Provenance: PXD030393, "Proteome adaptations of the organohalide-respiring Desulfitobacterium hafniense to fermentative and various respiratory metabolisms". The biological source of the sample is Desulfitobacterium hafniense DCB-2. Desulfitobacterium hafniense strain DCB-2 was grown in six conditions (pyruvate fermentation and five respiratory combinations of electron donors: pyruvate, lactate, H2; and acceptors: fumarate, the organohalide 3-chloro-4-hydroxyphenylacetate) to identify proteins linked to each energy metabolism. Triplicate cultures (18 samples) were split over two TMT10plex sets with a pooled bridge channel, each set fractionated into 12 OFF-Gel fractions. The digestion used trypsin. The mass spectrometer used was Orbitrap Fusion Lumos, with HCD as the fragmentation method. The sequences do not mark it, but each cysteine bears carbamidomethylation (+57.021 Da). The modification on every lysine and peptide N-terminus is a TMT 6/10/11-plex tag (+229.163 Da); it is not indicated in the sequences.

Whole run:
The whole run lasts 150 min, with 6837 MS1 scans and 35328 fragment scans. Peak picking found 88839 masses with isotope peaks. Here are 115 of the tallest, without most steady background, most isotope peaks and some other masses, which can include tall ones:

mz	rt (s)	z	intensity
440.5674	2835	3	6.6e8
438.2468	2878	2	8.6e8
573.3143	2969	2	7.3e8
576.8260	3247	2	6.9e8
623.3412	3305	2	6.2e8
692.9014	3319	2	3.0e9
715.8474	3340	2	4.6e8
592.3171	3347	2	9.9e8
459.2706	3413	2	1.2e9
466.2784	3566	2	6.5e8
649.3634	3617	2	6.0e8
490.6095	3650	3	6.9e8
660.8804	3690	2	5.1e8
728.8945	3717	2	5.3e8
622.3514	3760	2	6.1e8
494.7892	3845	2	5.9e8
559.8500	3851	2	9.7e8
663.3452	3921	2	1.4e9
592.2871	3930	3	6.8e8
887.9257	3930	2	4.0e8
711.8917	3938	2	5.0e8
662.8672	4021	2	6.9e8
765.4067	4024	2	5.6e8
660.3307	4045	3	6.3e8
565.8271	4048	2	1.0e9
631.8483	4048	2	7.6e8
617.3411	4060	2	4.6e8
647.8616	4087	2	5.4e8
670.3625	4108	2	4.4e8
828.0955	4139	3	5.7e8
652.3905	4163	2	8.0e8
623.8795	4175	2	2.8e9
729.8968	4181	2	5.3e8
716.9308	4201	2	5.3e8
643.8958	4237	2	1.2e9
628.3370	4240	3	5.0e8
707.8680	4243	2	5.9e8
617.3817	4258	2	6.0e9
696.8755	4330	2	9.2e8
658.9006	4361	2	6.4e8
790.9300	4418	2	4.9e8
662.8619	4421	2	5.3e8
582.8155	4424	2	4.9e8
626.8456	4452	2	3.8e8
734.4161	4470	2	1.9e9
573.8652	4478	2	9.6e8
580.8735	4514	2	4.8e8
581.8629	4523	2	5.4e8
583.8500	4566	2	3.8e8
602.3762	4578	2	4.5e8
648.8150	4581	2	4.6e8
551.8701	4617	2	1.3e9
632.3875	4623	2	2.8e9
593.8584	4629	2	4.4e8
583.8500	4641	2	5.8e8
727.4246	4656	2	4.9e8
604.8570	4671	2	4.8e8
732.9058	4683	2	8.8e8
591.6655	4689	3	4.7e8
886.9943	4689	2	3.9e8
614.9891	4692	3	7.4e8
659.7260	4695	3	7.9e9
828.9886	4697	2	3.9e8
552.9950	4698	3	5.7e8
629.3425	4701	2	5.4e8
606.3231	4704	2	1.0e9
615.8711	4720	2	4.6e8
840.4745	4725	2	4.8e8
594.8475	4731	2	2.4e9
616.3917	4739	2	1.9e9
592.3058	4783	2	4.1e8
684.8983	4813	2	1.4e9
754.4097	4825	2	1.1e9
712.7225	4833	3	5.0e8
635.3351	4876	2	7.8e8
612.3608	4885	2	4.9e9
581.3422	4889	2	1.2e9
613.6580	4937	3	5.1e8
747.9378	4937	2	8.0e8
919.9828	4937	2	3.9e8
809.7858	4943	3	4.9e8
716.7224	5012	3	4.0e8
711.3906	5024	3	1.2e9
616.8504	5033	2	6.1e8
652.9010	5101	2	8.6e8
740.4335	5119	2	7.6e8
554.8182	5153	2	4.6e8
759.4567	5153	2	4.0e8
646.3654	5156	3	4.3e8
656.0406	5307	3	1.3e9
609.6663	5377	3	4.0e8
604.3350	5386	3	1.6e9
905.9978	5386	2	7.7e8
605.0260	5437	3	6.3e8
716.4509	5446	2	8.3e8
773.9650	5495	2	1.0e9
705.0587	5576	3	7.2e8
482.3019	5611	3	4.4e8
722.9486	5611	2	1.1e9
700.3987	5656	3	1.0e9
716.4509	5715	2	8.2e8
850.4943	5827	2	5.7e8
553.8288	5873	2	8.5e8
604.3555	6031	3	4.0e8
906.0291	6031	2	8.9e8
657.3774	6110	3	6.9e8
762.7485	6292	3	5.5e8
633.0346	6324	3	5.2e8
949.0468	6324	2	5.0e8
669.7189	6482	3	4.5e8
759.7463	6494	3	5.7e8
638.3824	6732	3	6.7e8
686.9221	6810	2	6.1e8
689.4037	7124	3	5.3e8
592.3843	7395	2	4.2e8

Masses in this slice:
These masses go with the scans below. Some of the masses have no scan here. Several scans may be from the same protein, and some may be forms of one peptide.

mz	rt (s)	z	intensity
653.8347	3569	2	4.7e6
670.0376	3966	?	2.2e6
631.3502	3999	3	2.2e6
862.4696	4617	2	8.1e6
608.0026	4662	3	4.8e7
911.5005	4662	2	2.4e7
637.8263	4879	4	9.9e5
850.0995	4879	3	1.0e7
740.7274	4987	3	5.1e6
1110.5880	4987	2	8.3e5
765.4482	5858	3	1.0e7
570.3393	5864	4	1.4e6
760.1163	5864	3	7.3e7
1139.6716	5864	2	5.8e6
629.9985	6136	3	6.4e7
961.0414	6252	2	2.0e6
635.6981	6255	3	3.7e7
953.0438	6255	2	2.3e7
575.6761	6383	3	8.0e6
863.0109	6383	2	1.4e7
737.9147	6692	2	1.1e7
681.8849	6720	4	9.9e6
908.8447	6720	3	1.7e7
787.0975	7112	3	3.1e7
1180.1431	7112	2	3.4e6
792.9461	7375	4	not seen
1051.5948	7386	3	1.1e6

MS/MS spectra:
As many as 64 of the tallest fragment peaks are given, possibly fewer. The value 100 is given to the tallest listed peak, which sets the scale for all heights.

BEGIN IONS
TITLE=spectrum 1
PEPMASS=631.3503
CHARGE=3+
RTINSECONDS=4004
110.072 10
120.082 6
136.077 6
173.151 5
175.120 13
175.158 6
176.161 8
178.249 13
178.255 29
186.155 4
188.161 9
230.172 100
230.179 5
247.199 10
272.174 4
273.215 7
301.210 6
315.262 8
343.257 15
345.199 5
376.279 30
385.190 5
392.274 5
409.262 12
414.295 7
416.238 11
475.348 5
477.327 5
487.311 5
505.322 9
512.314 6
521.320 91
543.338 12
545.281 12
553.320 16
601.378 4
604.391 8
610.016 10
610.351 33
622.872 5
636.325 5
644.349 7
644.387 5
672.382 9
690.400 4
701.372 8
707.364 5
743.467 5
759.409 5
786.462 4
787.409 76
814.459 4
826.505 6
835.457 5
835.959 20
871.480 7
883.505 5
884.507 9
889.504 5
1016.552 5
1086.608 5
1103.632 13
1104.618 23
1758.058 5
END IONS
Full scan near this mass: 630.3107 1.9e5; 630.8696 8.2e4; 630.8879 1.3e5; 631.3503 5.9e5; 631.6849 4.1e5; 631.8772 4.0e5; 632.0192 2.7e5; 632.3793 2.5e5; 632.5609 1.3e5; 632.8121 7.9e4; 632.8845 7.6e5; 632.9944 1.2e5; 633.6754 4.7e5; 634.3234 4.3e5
Peptide call: LAEEDPTM(+15.99)RVEK
Estimated confidence: 0.99
Competing matches: none in contention
Explained peaks:
- 230.172: intact tag
- 521.320: y7-CH4SO^2
- 787.409: b5
- 376.279: y1
- 553.320: y7^2
- 343.257: b1
- 543.338: b3
- 610.016: precursor-CH4SO^3
- 505.322: y2
- 672.382: b4
- 604.391: y3
- 315.262: a1
- 414.295: b2
- 644.387: a4
- 487.311: y2-H2O
- 743.467: y4-NH3

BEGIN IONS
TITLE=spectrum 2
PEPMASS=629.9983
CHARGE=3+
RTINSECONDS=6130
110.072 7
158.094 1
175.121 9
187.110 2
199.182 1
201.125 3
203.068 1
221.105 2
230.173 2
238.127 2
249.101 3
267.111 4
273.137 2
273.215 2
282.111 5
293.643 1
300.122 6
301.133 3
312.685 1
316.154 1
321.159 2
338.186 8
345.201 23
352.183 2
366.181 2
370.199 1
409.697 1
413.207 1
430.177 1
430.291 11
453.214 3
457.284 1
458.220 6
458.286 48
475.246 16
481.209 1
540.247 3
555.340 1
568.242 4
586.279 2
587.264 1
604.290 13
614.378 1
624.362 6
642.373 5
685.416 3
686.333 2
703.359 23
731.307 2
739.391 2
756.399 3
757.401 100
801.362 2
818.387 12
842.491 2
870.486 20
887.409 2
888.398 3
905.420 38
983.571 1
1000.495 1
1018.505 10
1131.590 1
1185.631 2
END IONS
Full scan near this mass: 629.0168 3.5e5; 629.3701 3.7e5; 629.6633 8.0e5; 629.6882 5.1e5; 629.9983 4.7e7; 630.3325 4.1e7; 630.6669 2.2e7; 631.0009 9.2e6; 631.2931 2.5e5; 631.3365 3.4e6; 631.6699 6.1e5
Peptide call: DIPSDLLSDVEHYR
Estimated confidence: 0.99
Competing matches: none in contention
Explained peaks:
- 757.401: b5
- 458.286: b2
- 905.420: y7
- 345.201: b1
- 703.359: y5
- 870.486: b6
- 475.246: y3
- 604.290: y4
- 818.387: y6
- 430.291: a2
- 1018.505: y8
- 175.121: y1
- 338.186: y2
- 110.072: Imm-H
- 300.122: internal PSD
- 458.220: y3-NH3
- 624.362: b4-H2O
- 642.373: b4
- 282.111: internal PSD-H2O
- 267.111: internal EH
- 888.398: y7-NH3
- 453.214: y7^2
- 201.125: internal LS
- 249.101: internal EH-H2O
- 301.133: internal HY
- 366.181: internal VEH
- 739.391: b5-H2O
- 230.173: intact tag
- 321.159: y2-NH3
- 238.127: y3^2
- 887.409: y7-H2O
- 842.491: a6
- 273.137: internal HY-CO
- 801.362: y6-NH3
- 686.333: y5-NH3
- 352.183: y5^2
- 1185.631: b9
- 586.279: y4-H2O
- 555.340: b3
- 203.068: internal SD
- 1000.495: y8-H2O
- 293.643: y4-H2O^2
- 409.697: y6^2
- 587.264: y4-NH3
- 481.209: internal DVEH
- 430.177: internal EHY
- 316.154: internal SDL
- 413.207: internal IPSD
- 158.094: y1-NH3
- 983.571: b7
- 614.378: a4
- 1131.590: y9

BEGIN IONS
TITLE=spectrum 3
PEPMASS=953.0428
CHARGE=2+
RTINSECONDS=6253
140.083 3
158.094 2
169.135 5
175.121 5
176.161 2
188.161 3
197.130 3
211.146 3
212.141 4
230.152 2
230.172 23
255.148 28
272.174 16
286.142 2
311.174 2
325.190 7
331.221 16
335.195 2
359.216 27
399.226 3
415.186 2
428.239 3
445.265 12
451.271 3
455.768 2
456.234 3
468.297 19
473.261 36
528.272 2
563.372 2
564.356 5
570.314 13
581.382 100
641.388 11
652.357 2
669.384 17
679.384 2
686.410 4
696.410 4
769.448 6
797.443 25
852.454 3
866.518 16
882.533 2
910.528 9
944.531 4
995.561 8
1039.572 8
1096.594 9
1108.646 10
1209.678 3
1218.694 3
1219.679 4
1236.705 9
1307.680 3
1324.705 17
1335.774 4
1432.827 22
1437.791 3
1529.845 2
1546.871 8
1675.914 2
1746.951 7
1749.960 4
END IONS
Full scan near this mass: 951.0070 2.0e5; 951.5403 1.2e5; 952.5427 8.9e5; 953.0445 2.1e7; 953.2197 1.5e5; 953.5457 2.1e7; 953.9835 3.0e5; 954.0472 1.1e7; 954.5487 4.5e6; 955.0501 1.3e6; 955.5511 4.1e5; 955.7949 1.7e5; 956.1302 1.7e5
Peptide call: ENPVQLEGIDLPVPR
Estimated confidence: 0.99
Competing matches: none in contention
Explained peaks:
- 581.382: y5
- 473.261: b2
- 255.148: y2-NH3
- 359.216: b1
- 797.443: b5
- 230.172: intact tag
- 1432.827: y13
- 468.297: y4
- 1324.705: b10
- 669.384: b4
- 272.174: y2
- 331.221: a1
- 866.518: y8
- 570.314: b3
- 445.265: a2
- 641.388: a4
- 1108.646: y10
- 1236.705: y11
- 910.528: b6
- 1096.594: b8
- 1039.572: b7
- 1546.871: y14
- 995.561: y9
- 325.190: internal PVQ
- 769.448: a5
- 169.135: internal PV-CO
- 175.121: y1
- 564.356: y5-NH3
- 1219.679: y11-NH3
- 1335.774: y12
- 696.410: y6
- 944.531: precursor-NH3^2
- 197.130: internal PV
- 1437.791: b11
- 1307.680: b10-NH3
- 456.234: b2-NH3
- 1209.678: b9
- 1218.694: y11-H2O
- 451.271: y4-NH3
- 211.146: internal LP
- 399.226: internal GIDL
- 158.094: y1-NH3
- 679.384: y6-NH3
- 415.186: internal EGID
- 882.533: a6
- 1529.845: y14-NH3
- 311.174: internal NPV
- 286.142: internal GID
- 652.357: b4-NH3

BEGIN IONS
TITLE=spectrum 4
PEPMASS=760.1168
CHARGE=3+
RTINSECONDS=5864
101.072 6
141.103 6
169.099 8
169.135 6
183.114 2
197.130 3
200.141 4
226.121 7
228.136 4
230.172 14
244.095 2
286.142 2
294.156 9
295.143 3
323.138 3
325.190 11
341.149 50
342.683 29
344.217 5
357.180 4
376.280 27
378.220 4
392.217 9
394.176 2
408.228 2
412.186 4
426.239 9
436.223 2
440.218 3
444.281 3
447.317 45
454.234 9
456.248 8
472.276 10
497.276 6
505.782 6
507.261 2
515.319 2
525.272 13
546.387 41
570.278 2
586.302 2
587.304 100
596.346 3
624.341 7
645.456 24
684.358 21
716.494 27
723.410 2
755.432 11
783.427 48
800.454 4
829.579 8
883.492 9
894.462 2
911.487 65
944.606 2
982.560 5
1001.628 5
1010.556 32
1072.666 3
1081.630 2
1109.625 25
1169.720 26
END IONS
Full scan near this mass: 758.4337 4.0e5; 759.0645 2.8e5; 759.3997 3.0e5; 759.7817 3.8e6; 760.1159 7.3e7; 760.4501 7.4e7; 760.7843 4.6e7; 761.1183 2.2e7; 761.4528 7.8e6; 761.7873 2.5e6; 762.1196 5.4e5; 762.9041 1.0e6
Peptide call: NQDPVQVVPAGDIAVVAK
Estimated confidence: 0.99
Competing matches: none in contention
Explained peaks:
- 587.304: b3
- 911.487: b6
- 341.149: internal QDP
- 783.427: b5
- 447.317: y2
- 546.387: y3
- 1010.556: b7
- 716.494: y5
- 376.280: y1
- 1169.720: y10
- 1109.625: b8
- 645.456: y4
- 684.358: b4
- 230.172: intact tag
- 525.272: internal PAGDIA
- 755.432: a5
- 325.190: internal PVQ
- 472.276: b2
- 883.492: a6
- 454.234: internal PAGDI
- 169.099: internal PA
- 829.579: y6
- 226.121: internal PAG
- 169.135: internal PV-CO
- 141.103: internal PA-CO
- 101.072: Imm-Q
- 344.217: b1
- 982.560: a7
- 1001.628: y8
- 200.141: internal VQ-CO
- 228.136: internal VQ
- 357.180: internal AGDI
- 197.130: internal PV
- 440.218: internal QDPV
- 1072.666: y9
- 444.281: a2
- 570.278: b3-NH3
- 286.142: internal GDI
- 944.606: y7
- 1081.630: a8
- 894.462: b6-NH3
- 244.095: internal QD

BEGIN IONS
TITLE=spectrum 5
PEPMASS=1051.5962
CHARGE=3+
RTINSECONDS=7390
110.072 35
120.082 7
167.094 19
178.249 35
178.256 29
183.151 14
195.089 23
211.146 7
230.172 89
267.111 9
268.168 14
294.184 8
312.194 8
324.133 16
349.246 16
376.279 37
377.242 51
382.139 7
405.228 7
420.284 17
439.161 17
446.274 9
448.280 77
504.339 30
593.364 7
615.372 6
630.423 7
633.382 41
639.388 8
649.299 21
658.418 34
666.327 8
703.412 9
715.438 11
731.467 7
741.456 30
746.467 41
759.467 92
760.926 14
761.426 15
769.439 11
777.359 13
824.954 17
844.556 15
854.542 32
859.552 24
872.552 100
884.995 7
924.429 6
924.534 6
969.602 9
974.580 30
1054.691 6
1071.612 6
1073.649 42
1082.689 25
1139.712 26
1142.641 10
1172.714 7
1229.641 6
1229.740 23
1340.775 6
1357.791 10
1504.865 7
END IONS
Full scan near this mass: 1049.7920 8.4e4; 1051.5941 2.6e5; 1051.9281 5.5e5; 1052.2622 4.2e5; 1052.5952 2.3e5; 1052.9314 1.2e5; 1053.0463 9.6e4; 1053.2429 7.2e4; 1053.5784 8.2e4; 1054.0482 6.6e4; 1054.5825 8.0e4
Peptide call: FAPLTLPIGHEDQFQGVVDIIEQK
Estimated confidence: 0.99
Competing matches: none in contention
Explained peaks:
- 872.552: b6
- 759.467: b5
- 230.172: intact tag
- 448.280: b2
- 377.242: b1
- 1073.649: y7
- 746.467: y4
- 633.382: y3
- 376.279: y1
- 110.072: Imm-H
- 658.418: b4
- 854.542: b6-H2O
- 974.580: y6
- 741.456: b5-H2O
- 504.339: y2
- 1139.712: b9
- 1082.689: b8
- 859.552: y5
- 1229.740: y9
- 195.089: internal GH
- 649.299: internal PIGHED
- 167.094: internal GH-CO
- 420.284: a2
- 824.954: b13^2
- 439.161: internal GHED
- 349.246: a1
- 324.133: internal GHE
- 844.556: a6
- 761.426: b12^2+i
- 760.926: b12^2
- 268.168: internal PIG
- 183.151: internal PL-CO
- 1357.791: y10
- 703.412: b11^2
- 267.111: internal HE
- 969.602: b7
- 294.184: internal PLT-H2O
- 312.194: internal PLT
- 405.228: internal PIGH
- 630.423: a4
- 731.467: a5
- 211.146: internal PL
- 120.082: Imm-F
- 382.139: internal HED
- 1504.865: y11
- 1172.714: y8
- 1340.775: y10-NH3
- 615.372: y9^2
- 1054.691: a8

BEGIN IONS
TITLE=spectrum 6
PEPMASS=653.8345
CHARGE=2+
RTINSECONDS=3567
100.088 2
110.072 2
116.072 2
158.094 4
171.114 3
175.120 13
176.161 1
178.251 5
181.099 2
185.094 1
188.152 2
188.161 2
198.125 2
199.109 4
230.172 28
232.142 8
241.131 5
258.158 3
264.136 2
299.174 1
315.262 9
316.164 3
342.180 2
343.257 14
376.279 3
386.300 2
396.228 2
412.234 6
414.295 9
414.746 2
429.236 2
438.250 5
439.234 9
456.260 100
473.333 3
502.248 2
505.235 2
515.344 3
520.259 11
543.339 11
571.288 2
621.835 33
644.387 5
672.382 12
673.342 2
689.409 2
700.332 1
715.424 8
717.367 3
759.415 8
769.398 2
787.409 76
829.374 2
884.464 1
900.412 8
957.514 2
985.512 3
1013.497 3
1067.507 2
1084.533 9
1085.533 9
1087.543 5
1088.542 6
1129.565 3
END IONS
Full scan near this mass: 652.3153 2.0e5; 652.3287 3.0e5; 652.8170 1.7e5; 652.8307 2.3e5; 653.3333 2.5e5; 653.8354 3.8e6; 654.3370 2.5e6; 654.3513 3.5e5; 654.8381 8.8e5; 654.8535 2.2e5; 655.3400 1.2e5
Relative to scan 1, this peptide measures about 585.37 Da lighter. The peaks in common include that scan's b1, b2, b3, b4 and b5.
Peptide call: LAEEDPTM(+15.99)R
Estimated confidence: 0.99
Competing matches: none in contention
Explained peaks:
- 456.260: y4-CH4SO
- 787.409: b5
- 621.835: precursor-CH4SO^2
- 230.172: intact tag
- 343.257: b1
- 175.120: y1
- 672.382: b4
- 543.339: b3
- 520.259: y4
- 414.295: b2
- 315.262: a1
- 759.415: a5
- 900.412: y8-CH4SO
- 644.387: a4
- 158.094: y1-NH3
- 515.344: a3
- 258.158: y2-CH4SO
- 985.512: b7
- 769.398: b5-H2O
- 957.514: a7
- 386.300: a2
- 571.288: y5-CH4SO
- 829.374: y7-CH4SO
- 502.248: y4-H2O
- 700.332: y6-CH4SO
- 884.464: b6

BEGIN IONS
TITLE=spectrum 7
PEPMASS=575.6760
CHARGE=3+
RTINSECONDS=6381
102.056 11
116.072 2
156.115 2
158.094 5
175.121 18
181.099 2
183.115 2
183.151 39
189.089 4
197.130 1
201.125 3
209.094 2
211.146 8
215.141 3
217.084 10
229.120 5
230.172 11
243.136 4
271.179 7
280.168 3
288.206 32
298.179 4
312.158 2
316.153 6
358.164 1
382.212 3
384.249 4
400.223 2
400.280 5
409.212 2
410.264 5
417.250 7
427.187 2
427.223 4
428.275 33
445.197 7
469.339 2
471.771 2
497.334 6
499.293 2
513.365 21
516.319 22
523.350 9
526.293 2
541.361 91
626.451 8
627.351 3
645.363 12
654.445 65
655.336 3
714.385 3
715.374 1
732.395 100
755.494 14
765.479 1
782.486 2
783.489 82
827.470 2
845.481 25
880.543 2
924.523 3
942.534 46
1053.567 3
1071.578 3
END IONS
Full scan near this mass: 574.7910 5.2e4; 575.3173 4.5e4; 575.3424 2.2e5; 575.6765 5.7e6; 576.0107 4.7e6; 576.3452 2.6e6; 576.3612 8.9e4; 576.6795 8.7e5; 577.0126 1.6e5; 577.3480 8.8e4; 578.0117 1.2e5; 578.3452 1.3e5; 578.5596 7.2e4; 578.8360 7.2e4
Peptide call: PTLLEPISEVEIR
Estimated confidence: 0.99
Competing matches: none in contention
Explained peaks:
- 732.395: y6
- 541.361: b3
- 783.489: b5
- 654.445: b4
- 942.534: y8
- 183.151: internal PI-CO
- 428.275: b2
- 288.206: y2
- 845.481: y7
- 516.319: y4
- 513.365: a3
- 175.121: y1
- 755.494: a5
- 645.363: y5
- 230.172: intact tag
- 102.056: Imm-E
- 217.084: internal SE
- 523.350: b3-H2O
- 626.451: a4
- 211.146: internal PI
- 445.197: internal SEVE
- 417.250: y3
- 271.179: y2-NH3
- 316.153: internal SEV
- 400.280: a2
- 410.264: b2-H2O
- 158.094: y1-NH3
- 229.120: internal EV
- 243.136: internal LE
- 298.179: internal PIS
- 189.089: internal SE-CO
- 427.223: internal EPIS
- 1053.567: y9-H2O
- 714.385: y6-H2O
- 924.523: y8-H2O
- 201.125: internal IS
- 215.141: internal TL
- 1071.578: y9
- 655.336: internal PISEVE
- 280.168: internal PIS-H2O
- 627.351: y5-H2O
- 471.771: y8^2
- 827.470: y7-H2O
- 400.223: y3-NH3
- 183.115: internal IS-H2O
- 499.293: y4-NH3
- 526.293: internal PISEV
- 880.543: b6
- 715.374: y6-NH3
- 765.479: b5-H2O
- 197.130: internal TL-H2O
- 358.164: internal EVE

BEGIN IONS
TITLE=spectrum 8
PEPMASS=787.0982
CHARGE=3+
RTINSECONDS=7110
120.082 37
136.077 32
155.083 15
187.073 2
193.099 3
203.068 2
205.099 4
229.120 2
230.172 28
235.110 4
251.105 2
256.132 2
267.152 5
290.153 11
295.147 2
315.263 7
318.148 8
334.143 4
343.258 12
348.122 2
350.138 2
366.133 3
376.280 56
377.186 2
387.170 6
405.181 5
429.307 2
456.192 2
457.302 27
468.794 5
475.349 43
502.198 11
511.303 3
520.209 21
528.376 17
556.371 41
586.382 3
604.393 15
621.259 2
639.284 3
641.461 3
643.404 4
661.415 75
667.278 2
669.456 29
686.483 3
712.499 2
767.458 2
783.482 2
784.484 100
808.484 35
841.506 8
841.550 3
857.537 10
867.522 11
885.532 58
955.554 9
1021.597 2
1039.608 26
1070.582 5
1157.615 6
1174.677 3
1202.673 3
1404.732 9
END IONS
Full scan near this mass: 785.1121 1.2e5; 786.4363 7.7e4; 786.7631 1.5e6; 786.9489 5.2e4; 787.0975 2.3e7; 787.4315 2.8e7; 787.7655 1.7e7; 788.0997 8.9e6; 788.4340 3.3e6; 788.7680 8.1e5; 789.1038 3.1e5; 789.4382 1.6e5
Peptide call: INVLDTPGYSDFFGEVK
Estimated confidence: 0.99
Competing matches: none in contention
Explained peaks:
- 784.484: b5
- 661.415: y4
- 885.532: b6
- 376.280: y1
- 475.349: y2
- 556.371: b3
- 120.082: Imm-F
- 808.484: y5
- 136.077: Imm-Y
- 669.456: b4
- 230.172: intact tag
- 457.302: b2
- 1039.608: b8
- 520.209: internal PGYSD
- 528.376: a3
- 604.393: y3
- 155.083: internal PG
- 343.258: b1
- 867.522: b6-H2O
- 857.537: a6
- 955.554: y6
- 1404.732: b11
- 318.148: internal PGY
- 315.263: a1
- 1157.615: y8
- 1070.582: y7
- 267.152: internal FF-CO
- 405.181: internal PGYS
- 643.404: y4-H2O
- 205.099: internal FG
- 334.143: internal FGE
- 586.382: y3-H2O
- 641.461: a4
- 1202.673: b9
- 1174.677: a9
- 366.133: internal YSD
- 203.068: internal SD
- 1021.597: b8-H2O
- 350.138: internal SDF
- 348.122: internal YSD-H2O
- 256.132: internal TPG
- 667.278: internal PGYSDF
- 295.147: internal FF
- 187.073: internal GE
- 251.105: internal YS
- 229.120: internal LD
- 429.307: a2
- 767.458: b5-NH3

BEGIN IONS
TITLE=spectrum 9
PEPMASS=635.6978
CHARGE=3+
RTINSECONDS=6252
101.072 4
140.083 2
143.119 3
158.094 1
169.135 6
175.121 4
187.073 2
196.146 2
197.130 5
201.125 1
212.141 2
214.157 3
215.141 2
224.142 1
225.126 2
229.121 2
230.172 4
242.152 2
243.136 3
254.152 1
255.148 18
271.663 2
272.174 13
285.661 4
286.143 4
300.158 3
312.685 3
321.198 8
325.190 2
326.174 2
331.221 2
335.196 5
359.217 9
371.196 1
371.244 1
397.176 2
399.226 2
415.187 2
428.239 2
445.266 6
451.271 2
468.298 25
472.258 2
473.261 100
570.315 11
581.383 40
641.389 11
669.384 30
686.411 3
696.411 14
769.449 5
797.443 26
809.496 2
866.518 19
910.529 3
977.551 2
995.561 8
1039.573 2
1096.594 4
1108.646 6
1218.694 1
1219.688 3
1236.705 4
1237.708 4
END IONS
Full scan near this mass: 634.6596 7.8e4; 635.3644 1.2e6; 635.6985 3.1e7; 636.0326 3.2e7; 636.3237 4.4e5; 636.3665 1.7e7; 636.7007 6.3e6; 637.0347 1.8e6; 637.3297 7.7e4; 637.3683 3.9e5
The same neutral mass as scan 3, in a different charge state and at about the same time. The peaks in common include that scan's y2, y4, y5, y6, y8, y9, y10 and y11.
Peptide call: ENPVQLEGIDLPVPR
Estimated confidence: 0.99
Competing matches: none in contention
Explained peaks:
- 473.261: b2
- 581.383: y5
- 669.384: b4
- 797.443: b5
- 468.298: y4
- 866.518: y8
- 255.148: y2-NH3
- 696.411: y6
- 272.174: y2
- 570.315: b3
- 641.389: a4
- 359.217: b1
- 995.561: y9
- 1108.646: y10
- 169.135: internal PV-CO
- 445.266: a2
- 197.130: internal PV
- 769.449: a5
- 175.121: y1
- 1237.708: y11+i
- 101.072: Imm-Q
- 1236.705: y11
- 286.143: internal GID
- 230.172: intact tag
- 1096.594: b8
- 910.529: b6
- 243.136: internal LE
- 1219.688: y11-NH3
- 214.157: internal QL-CO
- 300.158: internal LEG
- 809.496: y7
- 331.221: a1
- 215.141: internal LE-CO
- 399.226: internal GIDL
- 1039.573: b7
- 977.551: y9-H2O
- 451.271: y4-NH3
- 415.187: internal EGID
- 242.152: internal QL
- 326.174: internal DLP
- 225.126: internal LE-H2O
- 325.190: internal PVQ
- 187.073: internal EG
- 229.121: internal ID
- 371.244: y3
- 1218.694: y11-H2O
- 371.196: internal QLE
- 201.125: internal ID-CO
- 158.094: y1-NH3

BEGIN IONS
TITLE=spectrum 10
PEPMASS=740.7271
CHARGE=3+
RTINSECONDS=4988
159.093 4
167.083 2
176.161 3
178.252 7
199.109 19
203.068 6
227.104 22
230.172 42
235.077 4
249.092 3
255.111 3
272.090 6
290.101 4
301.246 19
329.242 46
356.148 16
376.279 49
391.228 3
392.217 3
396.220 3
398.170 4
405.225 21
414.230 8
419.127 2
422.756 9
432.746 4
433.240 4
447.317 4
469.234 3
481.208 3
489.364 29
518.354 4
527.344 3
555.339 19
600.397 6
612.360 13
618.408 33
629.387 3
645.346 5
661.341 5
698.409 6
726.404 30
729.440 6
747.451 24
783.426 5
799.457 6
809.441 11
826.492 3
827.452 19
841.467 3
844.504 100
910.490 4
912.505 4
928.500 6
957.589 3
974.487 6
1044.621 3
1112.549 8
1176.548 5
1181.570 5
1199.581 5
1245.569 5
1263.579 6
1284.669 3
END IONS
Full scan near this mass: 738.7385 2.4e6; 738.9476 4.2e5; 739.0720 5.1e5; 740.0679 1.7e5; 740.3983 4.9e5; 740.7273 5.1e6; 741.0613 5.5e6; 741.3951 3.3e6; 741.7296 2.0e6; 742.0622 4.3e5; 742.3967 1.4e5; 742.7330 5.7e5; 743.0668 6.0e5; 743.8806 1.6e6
Peptide call: VPEGNTM(+15.99)SDSLPEEIK
Estimated confidence: 0.99
Competing matches: none in contention
Explained peaks:
- 844.504: y5
- 376.279: y1
- 329.242: b1
- 230.172: intact tag
- 618.408: y3
- 726.404: b5
- 489.364: y2
- 747.451: y4
- 227.104: internal PE
- 301.246: a1
- 199.109: internal PE-CO
- 827.452: b6
- 555.339: b3
- 356.148: internal PEE
- 612.360: b4
- 809.441: b6-H2O
- 422.756: y5^2
- 1112.549: b9-CH4SO
- 799.457: a6
- 974.487: b7
- 203.068: internal SD
- 698.409: a5
- 600.397: y3-H2O
- 729.440: y4-H2O
- 272.090: internal SDS-H2O
- 1263.579: b10
- 1199.581: b10-CH4SO
- 1245.569: b10-H2O
- 1176.548: b9
- 235.077: internal M(+15.99)S
- 398.170: internal PEGN
- 910.490: b7-CH4SO
- 290.101: internal SDS
- 1044.621: y7
- 527.344: a3
- 249.092: internal TM(+15.99)
- 469.234: internal LPEE
- 957.589: y6
- 826.492: y5-H2O

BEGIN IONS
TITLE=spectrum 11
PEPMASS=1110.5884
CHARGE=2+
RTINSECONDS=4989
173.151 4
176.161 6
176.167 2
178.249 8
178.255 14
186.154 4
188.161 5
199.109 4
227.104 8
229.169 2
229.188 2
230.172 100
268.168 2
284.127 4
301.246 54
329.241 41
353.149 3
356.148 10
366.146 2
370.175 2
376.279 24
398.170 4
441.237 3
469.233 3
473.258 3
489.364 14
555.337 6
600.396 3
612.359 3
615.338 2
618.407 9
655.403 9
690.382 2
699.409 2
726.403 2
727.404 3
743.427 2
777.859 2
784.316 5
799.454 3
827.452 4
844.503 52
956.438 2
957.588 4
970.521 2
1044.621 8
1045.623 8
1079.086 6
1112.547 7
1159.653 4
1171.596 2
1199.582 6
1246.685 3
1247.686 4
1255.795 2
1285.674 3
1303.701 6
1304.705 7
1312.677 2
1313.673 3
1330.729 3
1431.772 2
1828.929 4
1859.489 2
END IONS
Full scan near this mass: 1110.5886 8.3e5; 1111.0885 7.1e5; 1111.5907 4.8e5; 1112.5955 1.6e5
The same neutral mass as scan 10, in a different charge state and at about the same time. The peaks in common include that scan's b5, b6, y1, y2, y3, y5, y6 and y7.
Peptide call: VPEGNTM(+15.99)SDSLPEEIK
Estimated confidence: 0.99
Competing matches: none in contention
Explained peaks:
- 230.172: intact tag
- 301.246: a1
- 844.503: y5
- 329.241: b1
- 376.279: y1
- 489.364: y2
- 356.148: internal PEE
- 618.407: y3
- 227.104: internal PE
- 1045.623: y7+i
- 1044.621: y7
- 1112.547: b9-CH4SO
- 1199.582: b10-CH4SO
- 555.337: b3
- 284.127: internal PEG
- 398.170: internal PEGN
- 957.588: y6
- 827.452: b6
- 1159.653: y8
- 199.109: internal PE-CO
- 799.454: a6
- 469.233: internal LPEE
- 612.359: b4
- 1246.685: y9
- 600.396: y3-H2O
- 726.403: b5

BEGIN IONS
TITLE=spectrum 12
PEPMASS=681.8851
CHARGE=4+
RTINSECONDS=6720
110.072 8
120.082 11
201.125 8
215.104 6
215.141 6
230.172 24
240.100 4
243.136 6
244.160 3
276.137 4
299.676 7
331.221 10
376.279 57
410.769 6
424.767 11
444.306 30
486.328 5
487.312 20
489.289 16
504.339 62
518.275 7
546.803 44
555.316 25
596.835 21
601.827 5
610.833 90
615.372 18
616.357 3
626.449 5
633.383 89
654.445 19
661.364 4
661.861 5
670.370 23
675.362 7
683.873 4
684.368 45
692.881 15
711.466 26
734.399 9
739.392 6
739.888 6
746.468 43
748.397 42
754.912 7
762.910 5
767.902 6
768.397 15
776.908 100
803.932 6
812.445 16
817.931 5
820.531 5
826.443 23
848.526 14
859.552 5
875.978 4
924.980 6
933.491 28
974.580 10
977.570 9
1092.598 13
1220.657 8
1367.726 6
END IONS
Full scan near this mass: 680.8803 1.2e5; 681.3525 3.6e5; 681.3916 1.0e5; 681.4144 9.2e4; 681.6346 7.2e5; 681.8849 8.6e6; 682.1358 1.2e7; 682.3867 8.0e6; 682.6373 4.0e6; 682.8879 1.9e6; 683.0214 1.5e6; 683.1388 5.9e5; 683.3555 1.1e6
Compared with scan 5, this peptide measures about 428.26 Da lighter. The peaks in common include that scan's y1, y2, y3, y4, y5, y6 and y9^2. Shifted by that mass, divided by the ion's charge: scan 5's b5 to 331.221 (b1 here), b6 to 444.306 (b2 here), b8 to 654.445 (b4 here), b9 to 711.466 (b5 here), b11^2 to 489.289 (b7^2 here).
Peptide call: TLPIGHEDQFQGVVDIIEQK
Estimated confidence: 0.99
Competing matches: none in contention
Explained peaks:
- 776.908: b12^2
- 610.833: b9^2
- 633.383: y3
- 504.339: y2
- 376.279: y1
- 684.368: b10^2
- 546.803: b8^2
- 746.468: y4
- 748.397: b11^2
- 444.306: b2
- 933.491: b15^2
- 711.466: b5
- 230.172: intact tag
- 826.443: b13^2
- 487.312: y2-NH3
- 654.445: b4
- 615.372: y9^2
- 489.289: b7^2
- 768.397: b12-NH3^2
- 848.526: b6
- 1092.598: b8
- 120.082: Imm-F
- 424.767: b6^2
- 974.580: y6
- 331.221: b1
- 977.570: b7
- 110.072: Imm-H
- 1220.657: b9
- 675.362: b10-H2O^2
- 767.902: b12-H2O^2
- 215.104: internal VD
- 739.888: b11-NH3^2
- 739.392: b11-H2O^2
- 215.141: internal IE-CO
- 924.980: b15-NH3^2
- 1367.726: b10
- 243.136: internal IE
- 601.827: b9-H2O^2
- 626.449: a4
- 817.931: b13-NH3^2
- 859.552: y5
- 486.328: y2-H2O
- 820.531: a6
- 276.137: internal QF
- 875.978: b14^2
- 244.160: y2-NH3^2
- 616.357: y3-NH3

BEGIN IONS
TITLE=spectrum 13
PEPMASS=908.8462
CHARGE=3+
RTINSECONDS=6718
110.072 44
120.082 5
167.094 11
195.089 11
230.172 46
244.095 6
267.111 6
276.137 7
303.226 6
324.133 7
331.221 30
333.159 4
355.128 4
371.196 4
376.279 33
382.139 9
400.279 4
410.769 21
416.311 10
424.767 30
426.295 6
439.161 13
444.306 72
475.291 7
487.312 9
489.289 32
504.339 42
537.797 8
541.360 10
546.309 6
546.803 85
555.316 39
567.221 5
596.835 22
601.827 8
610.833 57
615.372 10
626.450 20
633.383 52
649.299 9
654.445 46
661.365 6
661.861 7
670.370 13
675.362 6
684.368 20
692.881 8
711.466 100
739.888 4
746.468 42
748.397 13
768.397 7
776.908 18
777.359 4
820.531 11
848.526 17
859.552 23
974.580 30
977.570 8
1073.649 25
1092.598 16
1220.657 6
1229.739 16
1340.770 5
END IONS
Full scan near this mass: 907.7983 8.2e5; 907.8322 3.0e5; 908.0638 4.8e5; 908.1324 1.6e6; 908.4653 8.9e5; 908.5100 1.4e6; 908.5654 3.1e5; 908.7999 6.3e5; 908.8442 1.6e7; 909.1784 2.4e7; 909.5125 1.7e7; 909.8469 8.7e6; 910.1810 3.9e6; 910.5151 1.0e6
Same neutral mass as scan 12, at another charge and at about the same time. The peaks in common include that scan's b12^2, y1, y2, y3, y4, y5, y6 and y9^2.
Peptide call: TLPIGHEDQFQGVVDIIEQK
Estimated confidence: 0.99
Competing matches: none in contention
Explained peaks:
- 711.466: b5
- 546.803: b8^2
- 444.306: b2
- 610.833: b9^2
- 633.383: y3
- 230.172: intact tag
- 654.445: b4
- 110.072: Imm-H
- 746.468: y4
- 504.339: y2
- 376.279: y1
- 489.289: b7^2
- 974.580: y6
- 331.221: b1
- 424.767: b6^2
- 1073.649: y7
- 859.552: y5
- 626.450: a4
- 684.368: b10^2
- 776.908: b12^2
- 848.526: b6
- 1229.739: y9
- 1092.598: b8
- 748.397: b11^2
- 439.161: internal GHED
- 167.094: internal GH-CO
- 195.089: internal GH
- 820.531: a6
- 416.311: a2
- 541.360: b3
- 615.372: y9^2
- 487.312: y2-NH3
- 649.299: internal PIGHED
- 382.139: internal HED
- 977.570: b7
- 601.827: b9-H2O^2
- 537.797: b8-H2O^2
- 768.397: b12-NH3^2
- 324.133: internal GHE
- 276.137: internal QF
- 1220.657: b9
- 303.226: a1
- 675.362: b10-H2O^2
- 267.111: internal HE
- 244.095: internal DQ
- 426.295: b2-H2O
- 1340.770: y10-NH3
- 120.082: Imm-F
- 371.196: internal IEQ
- 739.888: b11-NH3^2
- 333.159: internal FQG

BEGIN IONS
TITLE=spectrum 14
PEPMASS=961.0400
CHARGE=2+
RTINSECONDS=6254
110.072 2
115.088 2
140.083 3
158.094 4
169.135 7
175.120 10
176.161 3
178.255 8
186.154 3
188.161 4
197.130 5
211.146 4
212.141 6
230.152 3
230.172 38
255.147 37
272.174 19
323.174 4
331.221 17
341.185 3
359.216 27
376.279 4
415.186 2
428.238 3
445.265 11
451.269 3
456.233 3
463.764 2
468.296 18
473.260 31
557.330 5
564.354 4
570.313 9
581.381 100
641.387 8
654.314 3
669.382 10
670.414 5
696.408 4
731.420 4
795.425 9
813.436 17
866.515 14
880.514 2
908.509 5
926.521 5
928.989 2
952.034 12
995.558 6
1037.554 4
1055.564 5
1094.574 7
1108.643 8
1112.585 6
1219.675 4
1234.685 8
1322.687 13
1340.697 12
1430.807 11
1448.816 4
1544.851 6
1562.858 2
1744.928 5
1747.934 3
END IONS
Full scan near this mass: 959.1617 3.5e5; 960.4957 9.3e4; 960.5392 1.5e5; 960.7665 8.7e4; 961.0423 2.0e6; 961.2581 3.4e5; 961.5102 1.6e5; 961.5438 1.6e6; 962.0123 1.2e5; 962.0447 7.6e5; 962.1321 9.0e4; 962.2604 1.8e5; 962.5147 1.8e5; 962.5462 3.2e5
Peptide call: none found

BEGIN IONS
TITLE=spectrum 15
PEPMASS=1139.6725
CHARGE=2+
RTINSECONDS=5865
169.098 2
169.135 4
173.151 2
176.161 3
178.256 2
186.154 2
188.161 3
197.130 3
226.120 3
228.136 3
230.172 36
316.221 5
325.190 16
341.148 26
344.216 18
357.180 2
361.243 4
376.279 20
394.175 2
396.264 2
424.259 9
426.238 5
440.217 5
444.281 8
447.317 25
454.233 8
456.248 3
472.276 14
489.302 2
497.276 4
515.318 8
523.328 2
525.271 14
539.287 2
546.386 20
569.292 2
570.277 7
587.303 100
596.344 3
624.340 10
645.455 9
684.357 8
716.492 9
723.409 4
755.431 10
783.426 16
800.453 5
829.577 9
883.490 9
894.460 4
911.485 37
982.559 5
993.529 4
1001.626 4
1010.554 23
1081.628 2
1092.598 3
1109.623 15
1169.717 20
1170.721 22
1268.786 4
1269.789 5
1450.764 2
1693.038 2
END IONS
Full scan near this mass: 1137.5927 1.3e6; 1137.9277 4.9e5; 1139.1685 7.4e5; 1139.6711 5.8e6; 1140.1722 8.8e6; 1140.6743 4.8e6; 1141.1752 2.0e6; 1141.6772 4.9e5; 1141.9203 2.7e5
Same neutral mass as scan 4, at another charge and at about the same time. Recurring here: scan 4's y1, y2, y3, y4, y5, y6, y8 and y10.
Peptide call: NQDPVQVVPAGDIAVVAK
Estimated confidence: 0.99
Competing matches: none in contention
Explained peaks:
- 587.303: b3
- 911.485: b6
- 230.172: intact tag
- 341.148: internal QDP
- 447.317: y2
- 1010.554: b7
- 1170.721: y10+i
- 546.386: y3
- 1169.717: y10
- 376.279: y1
- 344.216: b1
- 783.426: b5
- 325.190: internal PVQ
- 1109.623: b8
- 525.271: internal PAGDIA
- 472.276: b2
- 755.431: a5
- 645.455: y4
- 716.492: y5
- 883.490: a6
- 829.577: y6
- 424.259: internal PVQV
- 444.281: a2
- 454.233: internal PAGDI
- 684.357: b4
- 570.277: b3-NH3
- 982.559: a7
- 1269.789: y11+i
- 440.217: internal QDPV
- 316.221: a1
- 169.135: internal PV-CO
- 1268.786: y11
- 1001.626: y8
- 894.460: b6-NH3
- 993.529: b7-NH3
- 228.136: internal VQ
- 1092.598: b8-NH3
- 197.130: internal PV
- 226.120: internal PAG
- 523.328: internal PVQVV
- 569.292: b3-H2O
- 357.180: internal AGDI
- 169.098: internal PA
- 1081.628: a8

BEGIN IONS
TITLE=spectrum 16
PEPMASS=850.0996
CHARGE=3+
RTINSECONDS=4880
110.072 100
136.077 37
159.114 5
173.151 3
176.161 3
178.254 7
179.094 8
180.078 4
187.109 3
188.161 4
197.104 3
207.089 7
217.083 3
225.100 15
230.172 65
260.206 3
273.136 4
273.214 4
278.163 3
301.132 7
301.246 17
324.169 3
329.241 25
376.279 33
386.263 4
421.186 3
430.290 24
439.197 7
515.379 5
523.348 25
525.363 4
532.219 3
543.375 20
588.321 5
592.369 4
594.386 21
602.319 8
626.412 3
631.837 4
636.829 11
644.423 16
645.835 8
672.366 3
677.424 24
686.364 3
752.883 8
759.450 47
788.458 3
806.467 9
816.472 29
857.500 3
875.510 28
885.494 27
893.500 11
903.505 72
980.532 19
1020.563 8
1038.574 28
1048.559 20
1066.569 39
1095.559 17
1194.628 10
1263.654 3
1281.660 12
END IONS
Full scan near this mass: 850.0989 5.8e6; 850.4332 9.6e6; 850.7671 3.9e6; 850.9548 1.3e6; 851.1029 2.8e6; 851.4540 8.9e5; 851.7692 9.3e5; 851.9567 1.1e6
Peptide call: VTLTDGSYHSVDSSEM(+15.99)AFK
Estimated confidence: 0.99
Competing matches: none in contention
Explained peaks:
- 110.072: Imm-H
- 903.505: b7
- 230.172: intact tag
- 759.450: b5
- 1066.569: b8
- 136.077: Imm-Y
- 376.279: y1
- 816.472: b6
- 875.510: a7
- 1038.574: a8
- 885.494: b7-H2O
- 523.348: y2
- 329.241: b1
- 677.424: y4-CH4SO
- 430.290: b2
- 594.386: y3
- 543.375: b3
- 1048.559: b8-H2O
- 980.532: y7-CH4SO
- 1095.559: y8-CH4SO
- 301.246: a1
- 644.423: b4
- 225.100: internal HS
- 1281.660: y10-CH4SO
- 636.829: b10-H2O^2
- 893.500: y6-CH4SO
- 1194.628: y9-CH4SO
- 806.467: y5-CH4SO
- 645.835: b10^2
- 602.319: b9^2
- 752.883: b12^2
- 207.089: internal HS-H2O
- 301.132: internal YH
- 439.197: internal HSVD
- 515.379: a3
- 159.114: internal SV-CO
- 273.136: internal YH-CO
- 525.363: b3-H2O
- 217.083: internal TD
- 197.104: internal HS-CO
- 324.169: internal HSV
- 626.412: b4-H2O
- 686.364: b11-H2O^2
- 187.109: internal SV

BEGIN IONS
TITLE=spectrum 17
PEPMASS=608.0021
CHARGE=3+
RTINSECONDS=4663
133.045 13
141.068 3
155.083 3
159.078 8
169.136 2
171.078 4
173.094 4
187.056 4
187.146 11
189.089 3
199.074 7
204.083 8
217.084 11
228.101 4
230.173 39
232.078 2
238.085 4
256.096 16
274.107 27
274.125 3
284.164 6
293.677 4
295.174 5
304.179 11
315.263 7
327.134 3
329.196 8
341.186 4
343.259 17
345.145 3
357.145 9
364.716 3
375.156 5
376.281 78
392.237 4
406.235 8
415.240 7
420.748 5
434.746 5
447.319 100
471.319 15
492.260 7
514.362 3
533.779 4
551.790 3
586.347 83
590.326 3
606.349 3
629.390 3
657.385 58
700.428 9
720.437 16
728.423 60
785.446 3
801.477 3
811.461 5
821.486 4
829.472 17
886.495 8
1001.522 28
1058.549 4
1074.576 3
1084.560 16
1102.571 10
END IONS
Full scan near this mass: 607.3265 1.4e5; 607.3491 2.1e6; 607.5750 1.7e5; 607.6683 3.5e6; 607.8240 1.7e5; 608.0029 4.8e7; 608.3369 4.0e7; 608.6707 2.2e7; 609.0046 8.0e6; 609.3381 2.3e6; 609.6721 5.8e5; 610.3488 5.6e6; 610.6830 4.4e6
Peptide call: LQDAATGDTLCAK
Estimated confidence: 0.99
Competing matches: none in contention
Explained peaks:
- 447.319: y2
- 586.347: b3
- 376.281: y1
- 728.423: b5
- 657.385: b4
- 230.173: intact tag
- 1001.522: b8
- 274.107: internal TGD
- 343.259: b1
- 829.472: b6
- 1084.560: b9-H2O
- 720.437: y4
- 256.096: internal TGD-H2O
- 471.319: b2
- 133.045: Imm-C(cam)
- 217.084: internal DT
- 304.179: y3^2
- 1102.571: b9
- 700.428: a5
- 204.083: internal CA-CO
- 159.078: internal TG
- 886.495: b7
- 315.263: a1
- 199.074: internal DT-H2O
- 375.156: internal TGDT
- 811.461: b6-H2O
- 821.486: y5
- 173.094: internal AT
- 801.477: a6
- 629.390: a4
- 189.089: internal DT-CO
- 155.083: internal AT-H2O
- 274.125: internal LC
- 1074.576: a9
- 345.145: internal ATGD
- 590.326: y3-NH3
- 141.068: internal TG-H2O
- 232.078: internal CA

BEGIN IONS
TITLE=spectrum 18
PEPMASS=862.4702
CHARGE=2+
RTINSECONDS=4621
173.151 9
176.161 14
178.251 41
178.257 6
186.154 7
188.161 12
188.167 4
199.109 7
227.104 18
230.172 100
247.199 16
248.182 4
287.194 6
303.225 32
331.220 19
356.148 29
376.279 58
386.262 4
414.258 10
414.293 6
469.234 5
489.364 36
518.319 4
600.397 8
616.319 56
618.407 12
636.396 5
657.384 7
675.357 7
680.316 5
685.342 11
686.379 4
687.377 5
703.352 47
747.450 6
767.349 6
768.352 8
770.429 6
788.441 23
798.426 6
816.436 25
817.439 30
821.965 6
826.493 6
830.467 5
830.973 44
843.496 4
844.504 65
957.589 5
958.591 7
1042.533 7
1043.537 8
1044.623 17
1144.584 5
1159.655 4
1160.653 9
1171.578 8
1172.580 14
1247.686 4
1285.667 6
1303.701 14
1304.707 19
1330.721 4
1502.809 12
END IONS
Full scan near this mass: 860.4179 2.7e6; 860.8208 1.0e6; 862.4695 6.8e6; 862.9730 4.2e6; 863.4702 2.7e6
Against scan 10, the neutral mass is about 496.23 Da lighter. Shared peaks include that scan's y1, y2, y3, y4, y5, y6 and y7. Shifted by that mass: that scan's b6 to 331.220 (b1 here), b9 to 680.316 (b4 here), b10 to 767.349 (b5 here).
Peptide call: TM(+15.99)SDSLPEEIK
Estimated confidence: 0.99
Competing matches: none in contention
Explained peaks:
- 230.172: intact tag
- 844.504: y5
- 376.279: y1
- 616.319: b4-CH4SO
- 703.352: b5-CH4SO
- 489.364: y2
- 303.225: a1
- 356.148: internal PEE
- 816.436: b6-CH4SO
- 331.220: b1
- 1044.623: y7
- 618.407: y3
- 414.258: b2-CH4SO
- 1043.537: b8-CH4SO+i
- 1171.578: b9-CH4SO
- 600.397: y3-H2O
- 1042.533: b8-CH4SO
- 767.349: b5
- 826.493: y5-H2O
- 747.450: y4
- 957.589: y6
- 469.234: internal LPEE
- 680.316: b4
- 830.467: precursor-CH4SO^2
- 1159.655: y8

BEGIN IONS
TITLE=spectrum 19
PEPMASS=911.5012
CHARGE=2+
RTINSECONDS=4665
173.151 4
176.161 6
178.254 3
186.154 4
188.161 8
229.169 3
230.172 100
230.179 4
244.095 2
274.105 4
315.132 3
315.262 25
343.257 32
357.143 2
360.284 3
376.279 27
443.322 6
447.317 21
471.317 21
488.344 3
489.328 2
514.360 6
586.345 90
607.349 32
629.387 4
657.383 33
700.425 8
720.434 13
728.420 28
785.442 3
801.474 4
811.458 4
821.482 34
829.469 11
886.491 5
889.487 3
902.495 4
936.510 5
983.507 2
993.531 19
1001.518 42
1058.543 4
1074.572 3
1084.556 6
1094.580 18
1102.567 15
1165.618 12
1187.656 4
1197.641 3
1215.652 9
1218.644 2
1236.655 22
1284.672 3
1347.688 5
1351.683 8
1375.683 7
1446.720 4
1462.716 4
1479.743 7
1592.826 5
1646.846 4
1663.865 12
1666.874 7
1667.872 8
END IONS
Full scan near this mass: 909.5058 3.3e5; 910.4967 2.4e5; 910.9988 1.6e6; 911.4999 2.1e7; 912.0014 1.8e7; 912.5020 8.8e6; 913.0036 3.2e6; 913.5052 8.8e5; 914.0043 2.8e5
The same neutral mass as scan 17, at another charge and at about the same time. Recurring here: that scan's b6, b7, b8, b9, y1, y2, y4 and y5.
Peptide call: LQDAATGDTLCAK
Estimated confidence: 0.99
Competing matches: none in contention
Explained peaks:
- 230.172: intact tag
- 586.345: b3
- 1001.518: b8
- 821.482: y5
- 657.383: b4
- 607.349: y3
- 343.257: b1
- 728.420: b5
- 376.279: y1
- 315.262: a1
- 1236.655: y10
- 447.317: y2
- 471.317: b2
- 993.531: y7
- 1094.580: y8
- 1102.567: b9
- 720.434: y4
- 1165.618: y9
- 829.469: b6
- 1215.652: b10
- 1351.683: y11
- 700.425: a5
- 1479.743: y12
- 1375.683: b11
- 1084.556: b9-H2O
- 443.322: a2
- 886.491: b7
- 936.510: y6
- 1347.688: a11
- 629.387: a4
- 801.474: a6
- 811.458: b6-H2O
- 1187.656: a10
- 1462.716: y12-NH3
- 1446.720: b12
- 902.495: precursor-H2O^2
- 274.105: internal TGD
- 1197.641: b10-H2O
- 1074.572: a9
- 315.132: internal QDA
- 1218.644: y10-H2O
- 983.507: b8-H2O
- 244.095: internal QD

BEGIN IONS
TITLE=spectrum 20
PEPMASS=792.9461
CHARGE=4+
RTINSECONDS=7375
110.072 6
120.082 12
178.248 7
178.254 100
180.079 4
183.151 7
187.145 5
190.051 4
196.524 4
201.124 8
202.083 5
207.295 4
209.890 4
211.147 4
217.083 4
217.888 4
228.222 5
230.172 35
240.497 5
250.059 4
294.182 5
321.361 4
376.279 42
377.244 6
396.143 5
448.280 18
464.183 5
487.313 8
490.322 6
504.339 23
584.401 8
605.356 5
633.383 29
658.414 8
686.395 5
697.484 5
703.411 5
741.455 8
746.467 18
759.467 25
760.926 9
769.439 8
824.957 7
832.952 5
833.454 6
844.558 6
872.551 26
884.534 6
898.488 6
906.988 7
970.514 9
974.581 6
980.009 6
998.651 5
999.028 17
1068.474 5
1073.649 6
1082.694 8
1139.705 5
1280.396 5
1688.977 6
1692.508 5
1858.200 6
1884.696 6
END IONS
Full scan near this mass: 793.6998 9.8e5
Peptide call: unidentified

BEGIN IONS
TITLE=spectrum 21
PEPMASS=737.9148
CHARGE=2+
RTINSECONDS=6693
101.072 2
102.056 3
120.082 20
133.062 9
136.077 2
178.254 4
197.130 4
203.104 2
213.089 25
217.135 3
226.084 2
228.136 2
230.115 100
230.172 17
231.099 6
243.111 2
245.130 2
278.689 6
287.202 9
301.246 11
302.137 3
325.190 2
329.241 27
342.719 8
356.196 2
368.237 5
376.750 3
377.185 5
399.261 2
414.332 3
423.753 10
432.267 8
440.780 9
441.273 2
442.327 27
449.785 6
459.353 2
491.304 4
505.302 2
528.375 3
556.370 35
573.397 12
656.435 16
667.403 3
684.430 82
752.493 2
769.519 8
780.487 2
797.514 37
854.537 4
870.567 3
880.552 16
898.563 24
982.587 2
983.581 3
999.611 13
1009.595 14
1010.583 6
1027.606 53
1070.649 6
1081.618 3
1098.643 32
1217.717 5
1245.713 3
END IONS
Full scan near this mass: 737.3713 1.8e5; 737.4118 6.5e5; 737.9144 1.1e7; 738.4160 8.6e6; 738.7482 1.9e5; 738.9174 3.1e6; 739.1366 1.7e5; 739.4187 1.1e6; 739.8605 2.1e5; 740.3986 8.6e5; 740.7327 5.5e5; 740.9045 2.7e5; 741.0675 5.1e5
Peptide call: VLNQLTEAFPN
Estimated confidence: 0.99
Competing matches: none in contention
Explained peaks:
- 230.115: y2
- 684.430: b4
- 1027.606: b7
- 797.514: b5
- 556.370: b3
- 1098.643: b8
- 442.327: b2
- 329.241: b1
- 213.089: y2-NH3
- 898.563: b6
- 120.082: Imm-F
- 230.172: intact tag
- 656.435: a4
- 880.552: b6-H2O
- 1009.595: b7-H2O
- 999.611: a7
- 301.246: a1
- 133.062: y1
- 769.519: a5
- 1070.649: a8
- 231.099: internal TE
- 1010.583: b7-NH3
- 377.185: y3
- 1217.717: a9
- 1245.713: b9
- 667.403: b4-NH3
- 1081.618: b8-NH3
- 870.567: a6
- 528.375: a3
- 414.332: a2
- 217.135: internal FP-CO
- 302.137: internal TEA
- 102.056: Imm-E
- 780.487: b5-NH3
- 245.130: internal FP
- 356.196: internal LNQ
- 101.072: Imm-Q
- 203.104: internal TE-CO
- 243.111: internal NQ
- 228.136: internal LN

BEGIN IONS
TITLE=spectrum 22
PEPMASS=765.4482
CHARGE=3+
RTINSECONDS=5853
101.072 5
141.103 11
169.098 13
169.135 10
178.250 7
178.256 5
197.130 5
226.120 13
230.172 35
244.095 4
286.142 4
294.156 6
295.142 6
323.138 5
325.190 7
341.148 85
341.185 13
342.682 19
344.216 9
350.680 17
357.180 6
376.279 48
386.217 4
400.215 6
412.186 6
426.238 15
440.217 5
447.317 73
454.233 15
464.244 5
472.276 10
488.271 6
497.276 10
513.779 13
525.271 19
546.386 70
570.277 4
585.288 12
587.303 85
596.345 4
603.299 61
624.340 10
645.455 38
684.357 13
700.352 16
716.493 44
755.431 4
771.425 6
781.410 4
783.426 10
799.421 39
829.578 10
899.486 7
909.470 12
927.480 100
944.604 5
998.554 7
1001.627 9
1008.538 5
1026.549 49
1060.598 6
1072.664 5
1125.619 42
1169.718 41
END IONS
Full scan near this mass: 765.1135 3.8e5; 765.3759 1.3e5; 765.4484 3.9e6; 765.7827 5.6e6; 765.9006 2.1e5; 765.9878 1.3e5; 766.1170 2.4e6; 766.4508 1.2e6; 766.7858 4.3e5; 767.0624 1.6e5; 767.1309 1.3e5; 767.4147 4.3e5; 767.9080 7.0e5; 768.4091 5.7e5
Against scan 15, this peptide measures about 15.99 Da heavier. The peaks in common include scan 15's y1, y2, y3, y4, y5, y6, y8 and y10. Shifted by that mass: that scan's b4 to 700.352, b5 to 799.421, b6 to 927.480, b7 to 1026.549, b8 to 1125.619.
Peptide call: NQDP(+15.99)VQVVPAGDIAVVAK
Estimated confidence: 0.70
Competing matches: none in contention
Explained peaks:
- 927.480: b6
- 587.303: b3
- 341.148: internal PAGD
- 447.317: y2
- 546.386: y3
- 1026.549: b7
- 376.279: y1
- 716.493: y5
- 1125.619: b8
- 1169.718: y10
- 799.421: b5
- 645.455: y4
- 230.172: intact tag
- 525.271: internal PAGDIA
- 700.352: b4
- 454.233: internal PAGDI
- 169.098: internal PA
- 341.185: internal P(+15.99)VQ
- 226.120: internal PAG
- 909.470: b6-H2O
- 141.103: internal PA-CO
- 829.578: y6
- 169.135: internal VP-CO
- 472.276: b2
- 344.216: b1
- 1001.627: y8
- 899.486: a6
- 325.190: internal VPAG
- 998.554: a7
- 771.425: a5
- 357.180: internal AGDI
- 1008.538: b7-H2O
- 1072.664: y9
- 197.130: internal VP
- 101.072: Imm-Q
- 944.604: y7
- 286.142: internal GDI
- 244.095: internal QD
- 781.410: b5-H2O
- 570.277: b3-NH3

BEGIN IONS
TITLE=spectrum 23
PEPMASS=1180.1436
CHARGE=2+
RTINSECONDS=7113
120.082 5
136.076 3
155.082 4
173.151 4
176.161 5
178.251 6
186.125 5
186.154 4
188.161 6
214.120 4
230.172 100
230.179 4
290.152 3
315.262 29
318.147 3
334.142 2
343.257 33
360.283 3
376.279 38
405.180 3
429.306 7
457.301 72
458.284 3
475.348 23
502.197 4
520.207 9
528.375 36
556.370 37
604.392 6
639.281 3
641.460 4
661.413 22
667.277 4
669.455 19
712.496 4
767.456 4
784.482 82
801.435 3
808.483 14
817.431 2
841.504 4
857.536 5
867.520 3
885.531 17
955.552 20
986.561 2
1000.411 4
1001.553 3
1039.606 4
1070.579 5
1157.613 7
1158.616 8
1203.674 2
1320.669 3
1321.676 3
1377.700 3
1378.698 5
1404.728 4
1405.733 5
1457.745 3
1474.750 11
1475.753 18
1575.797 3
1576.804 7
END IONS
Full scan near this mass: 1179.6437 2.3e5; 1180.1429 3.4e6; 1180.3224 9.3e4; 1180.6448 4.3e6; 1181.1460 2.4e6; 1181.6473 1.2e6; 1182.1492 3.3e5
Same neutral mass as scan 8, in a different charge state and at about the same time. The peaks in common include scan 8's y1, y2, y3, y4, y5, y6, y7 and y8.
Peptide call: INVLDTPGYSDFFGEVK
Estimated confidence: 0.99
Competing matches: none in contention
Explained peaks:
- 230.172: intact tag
- 784.482: b5
- 457.301: b2
- 376.279: y1
- 556.370: b3
- 528.375: a3
- 343.257: b1
- 315.262: a1
- 475.348: y2
- 661.413: y4
- 955.552: y6
- 669.455: b4
- 1475.753: y11+i
- 885.531: b6
- 808.483: y5
- 1474.750: y11
- 520.207: internal PGYSD
- 1158.616: y8+i
- 429.306: a2
- 1157.613: y8
- 604.392: y3
- 1070.579: y7
- 857.536: a6
- 1405.733: b11+i
- 186.125: internal NV-CO
- 1378.698: y10+i
- 120.082: Imm-F
- 641.460: a4
- 155.082: internal PG
- 767.456: b5-NH3
- 1039.606: b8
- 1404.728: b11
- 214.120: internal NV
- 667.277: internal PGYSDF
- 1321.676: y9+i
- 867.520: b6-H2O
- 136.076: Imm-Y
- 1575.797: y12
- 405.180: internal PGYS
- 1377.700: y10
- 1320.669: y9
- 318.147: internal PGY
- 334.142: internal FGE

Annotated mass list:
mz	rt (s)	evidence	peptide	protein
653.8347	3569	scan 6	LAEEDPTM(+15.99)R	Elongation factor G (B8FYS2)
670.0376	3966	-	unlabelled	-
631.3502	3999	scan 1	LAEEDPTM(+15.99)RVEK	Elongation factor G (B8FYS2)
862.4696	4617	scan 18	TM(+15.99)SDSLPEEIK	Elongation factor G (B8FYS2)
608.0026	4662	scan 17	LQDAATGDTLCAK	Elongation factor G (B8FYS2)
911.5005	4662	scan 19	LQDAATGDTLCAK	Elongation factor G (B8FYS2)
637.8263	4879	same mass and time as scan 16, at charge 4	VTLTDGSYHSVDSSEM(+15.99)AFK	Elongation factor G (B8FYS2)
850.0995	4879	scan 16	VTLTDGSYHSVDSSEM(+15.99)AFK	Elongation factor G (B8FYS2)
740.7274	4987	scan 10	VPEGNTM(+15.99)SDSLPEEIK	Elongation factor G (B8FYS2)
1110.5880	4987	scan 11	VPEGNTM(+15.99)SDSLPEEIK	Elongation factor G (B8FYS2)
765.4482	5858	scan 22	NQDP(+15.99)VQVVPAGDIAVVAK (uncertain)	Elongation factor G (B8FYS2), if the peptide is right
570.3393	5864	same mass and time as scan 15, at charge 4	NQDPVQVVPAGDIAVVAK	Elongation factor G (B8FYS2)
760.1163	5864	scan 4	NQDPVQVVPAGDIAVVAK	Elongation factor G (B8FYS2)
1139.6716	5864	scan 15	NQDPVQVVPAGDIAVVAK	Elongation factor G (B8FYS2)
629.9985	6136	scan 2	DIPSDLLSDVEHYR	Elongation factor G (B8FYS2)
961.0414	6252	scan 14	unlabelled	-
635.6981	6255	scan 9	ENPVQLEGIDLPVPR	Elongation factor G (B8FYS2)
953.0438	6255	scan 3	ENPVQLEGIDLPVPR	Elongation factor G (B8FYS2)
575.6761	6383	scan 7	PTLLEPISEVEIR	Elongation factor G (B8FYS2)
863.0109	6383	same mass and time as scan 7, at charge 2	PTLLEPISEVEIR	Elongation factor G (B8FYS2)
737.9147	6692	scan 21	VLNQLTEAFPN	Elongation factor G (B8FYS2)
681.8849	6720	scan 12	TLPIGHEDQFQGVVDIIEQK	Elongation factor G (B8FYS2)
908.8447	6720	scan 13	TLPIGHEDQFQGVVDIIEQK	Elongation factor G (B8FYS2)
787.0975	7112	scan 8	INVLDTPGYSDFFGEVK	Elongation factor G (B8FYS2)
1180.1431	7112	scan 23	INVLDTPGYSDFFGEVK	Elongation factor G (B8FYS2)
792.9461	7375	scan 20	unlabelled	-
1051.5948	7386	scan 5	FAPLTLPIGHEDQFQGVVDIIEQK	Elongation factor G (B8FYS2)

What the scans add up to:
- Scans 1, 2, 3, 4, 5, 6, 7, 8, 9, 10, 11, 12, 13, 15, 16, 17, 18, 19, 21 and 23: 14 peptides of Elongation factor G (Dhaf_2972, B8FYS2). These scans cover residues 42-57, 76-92, 146-156, 159-182, 198-211, 340-385, 408-419, 541-559 and 575-587 of its 673 residues. Scan 22 may belong here too.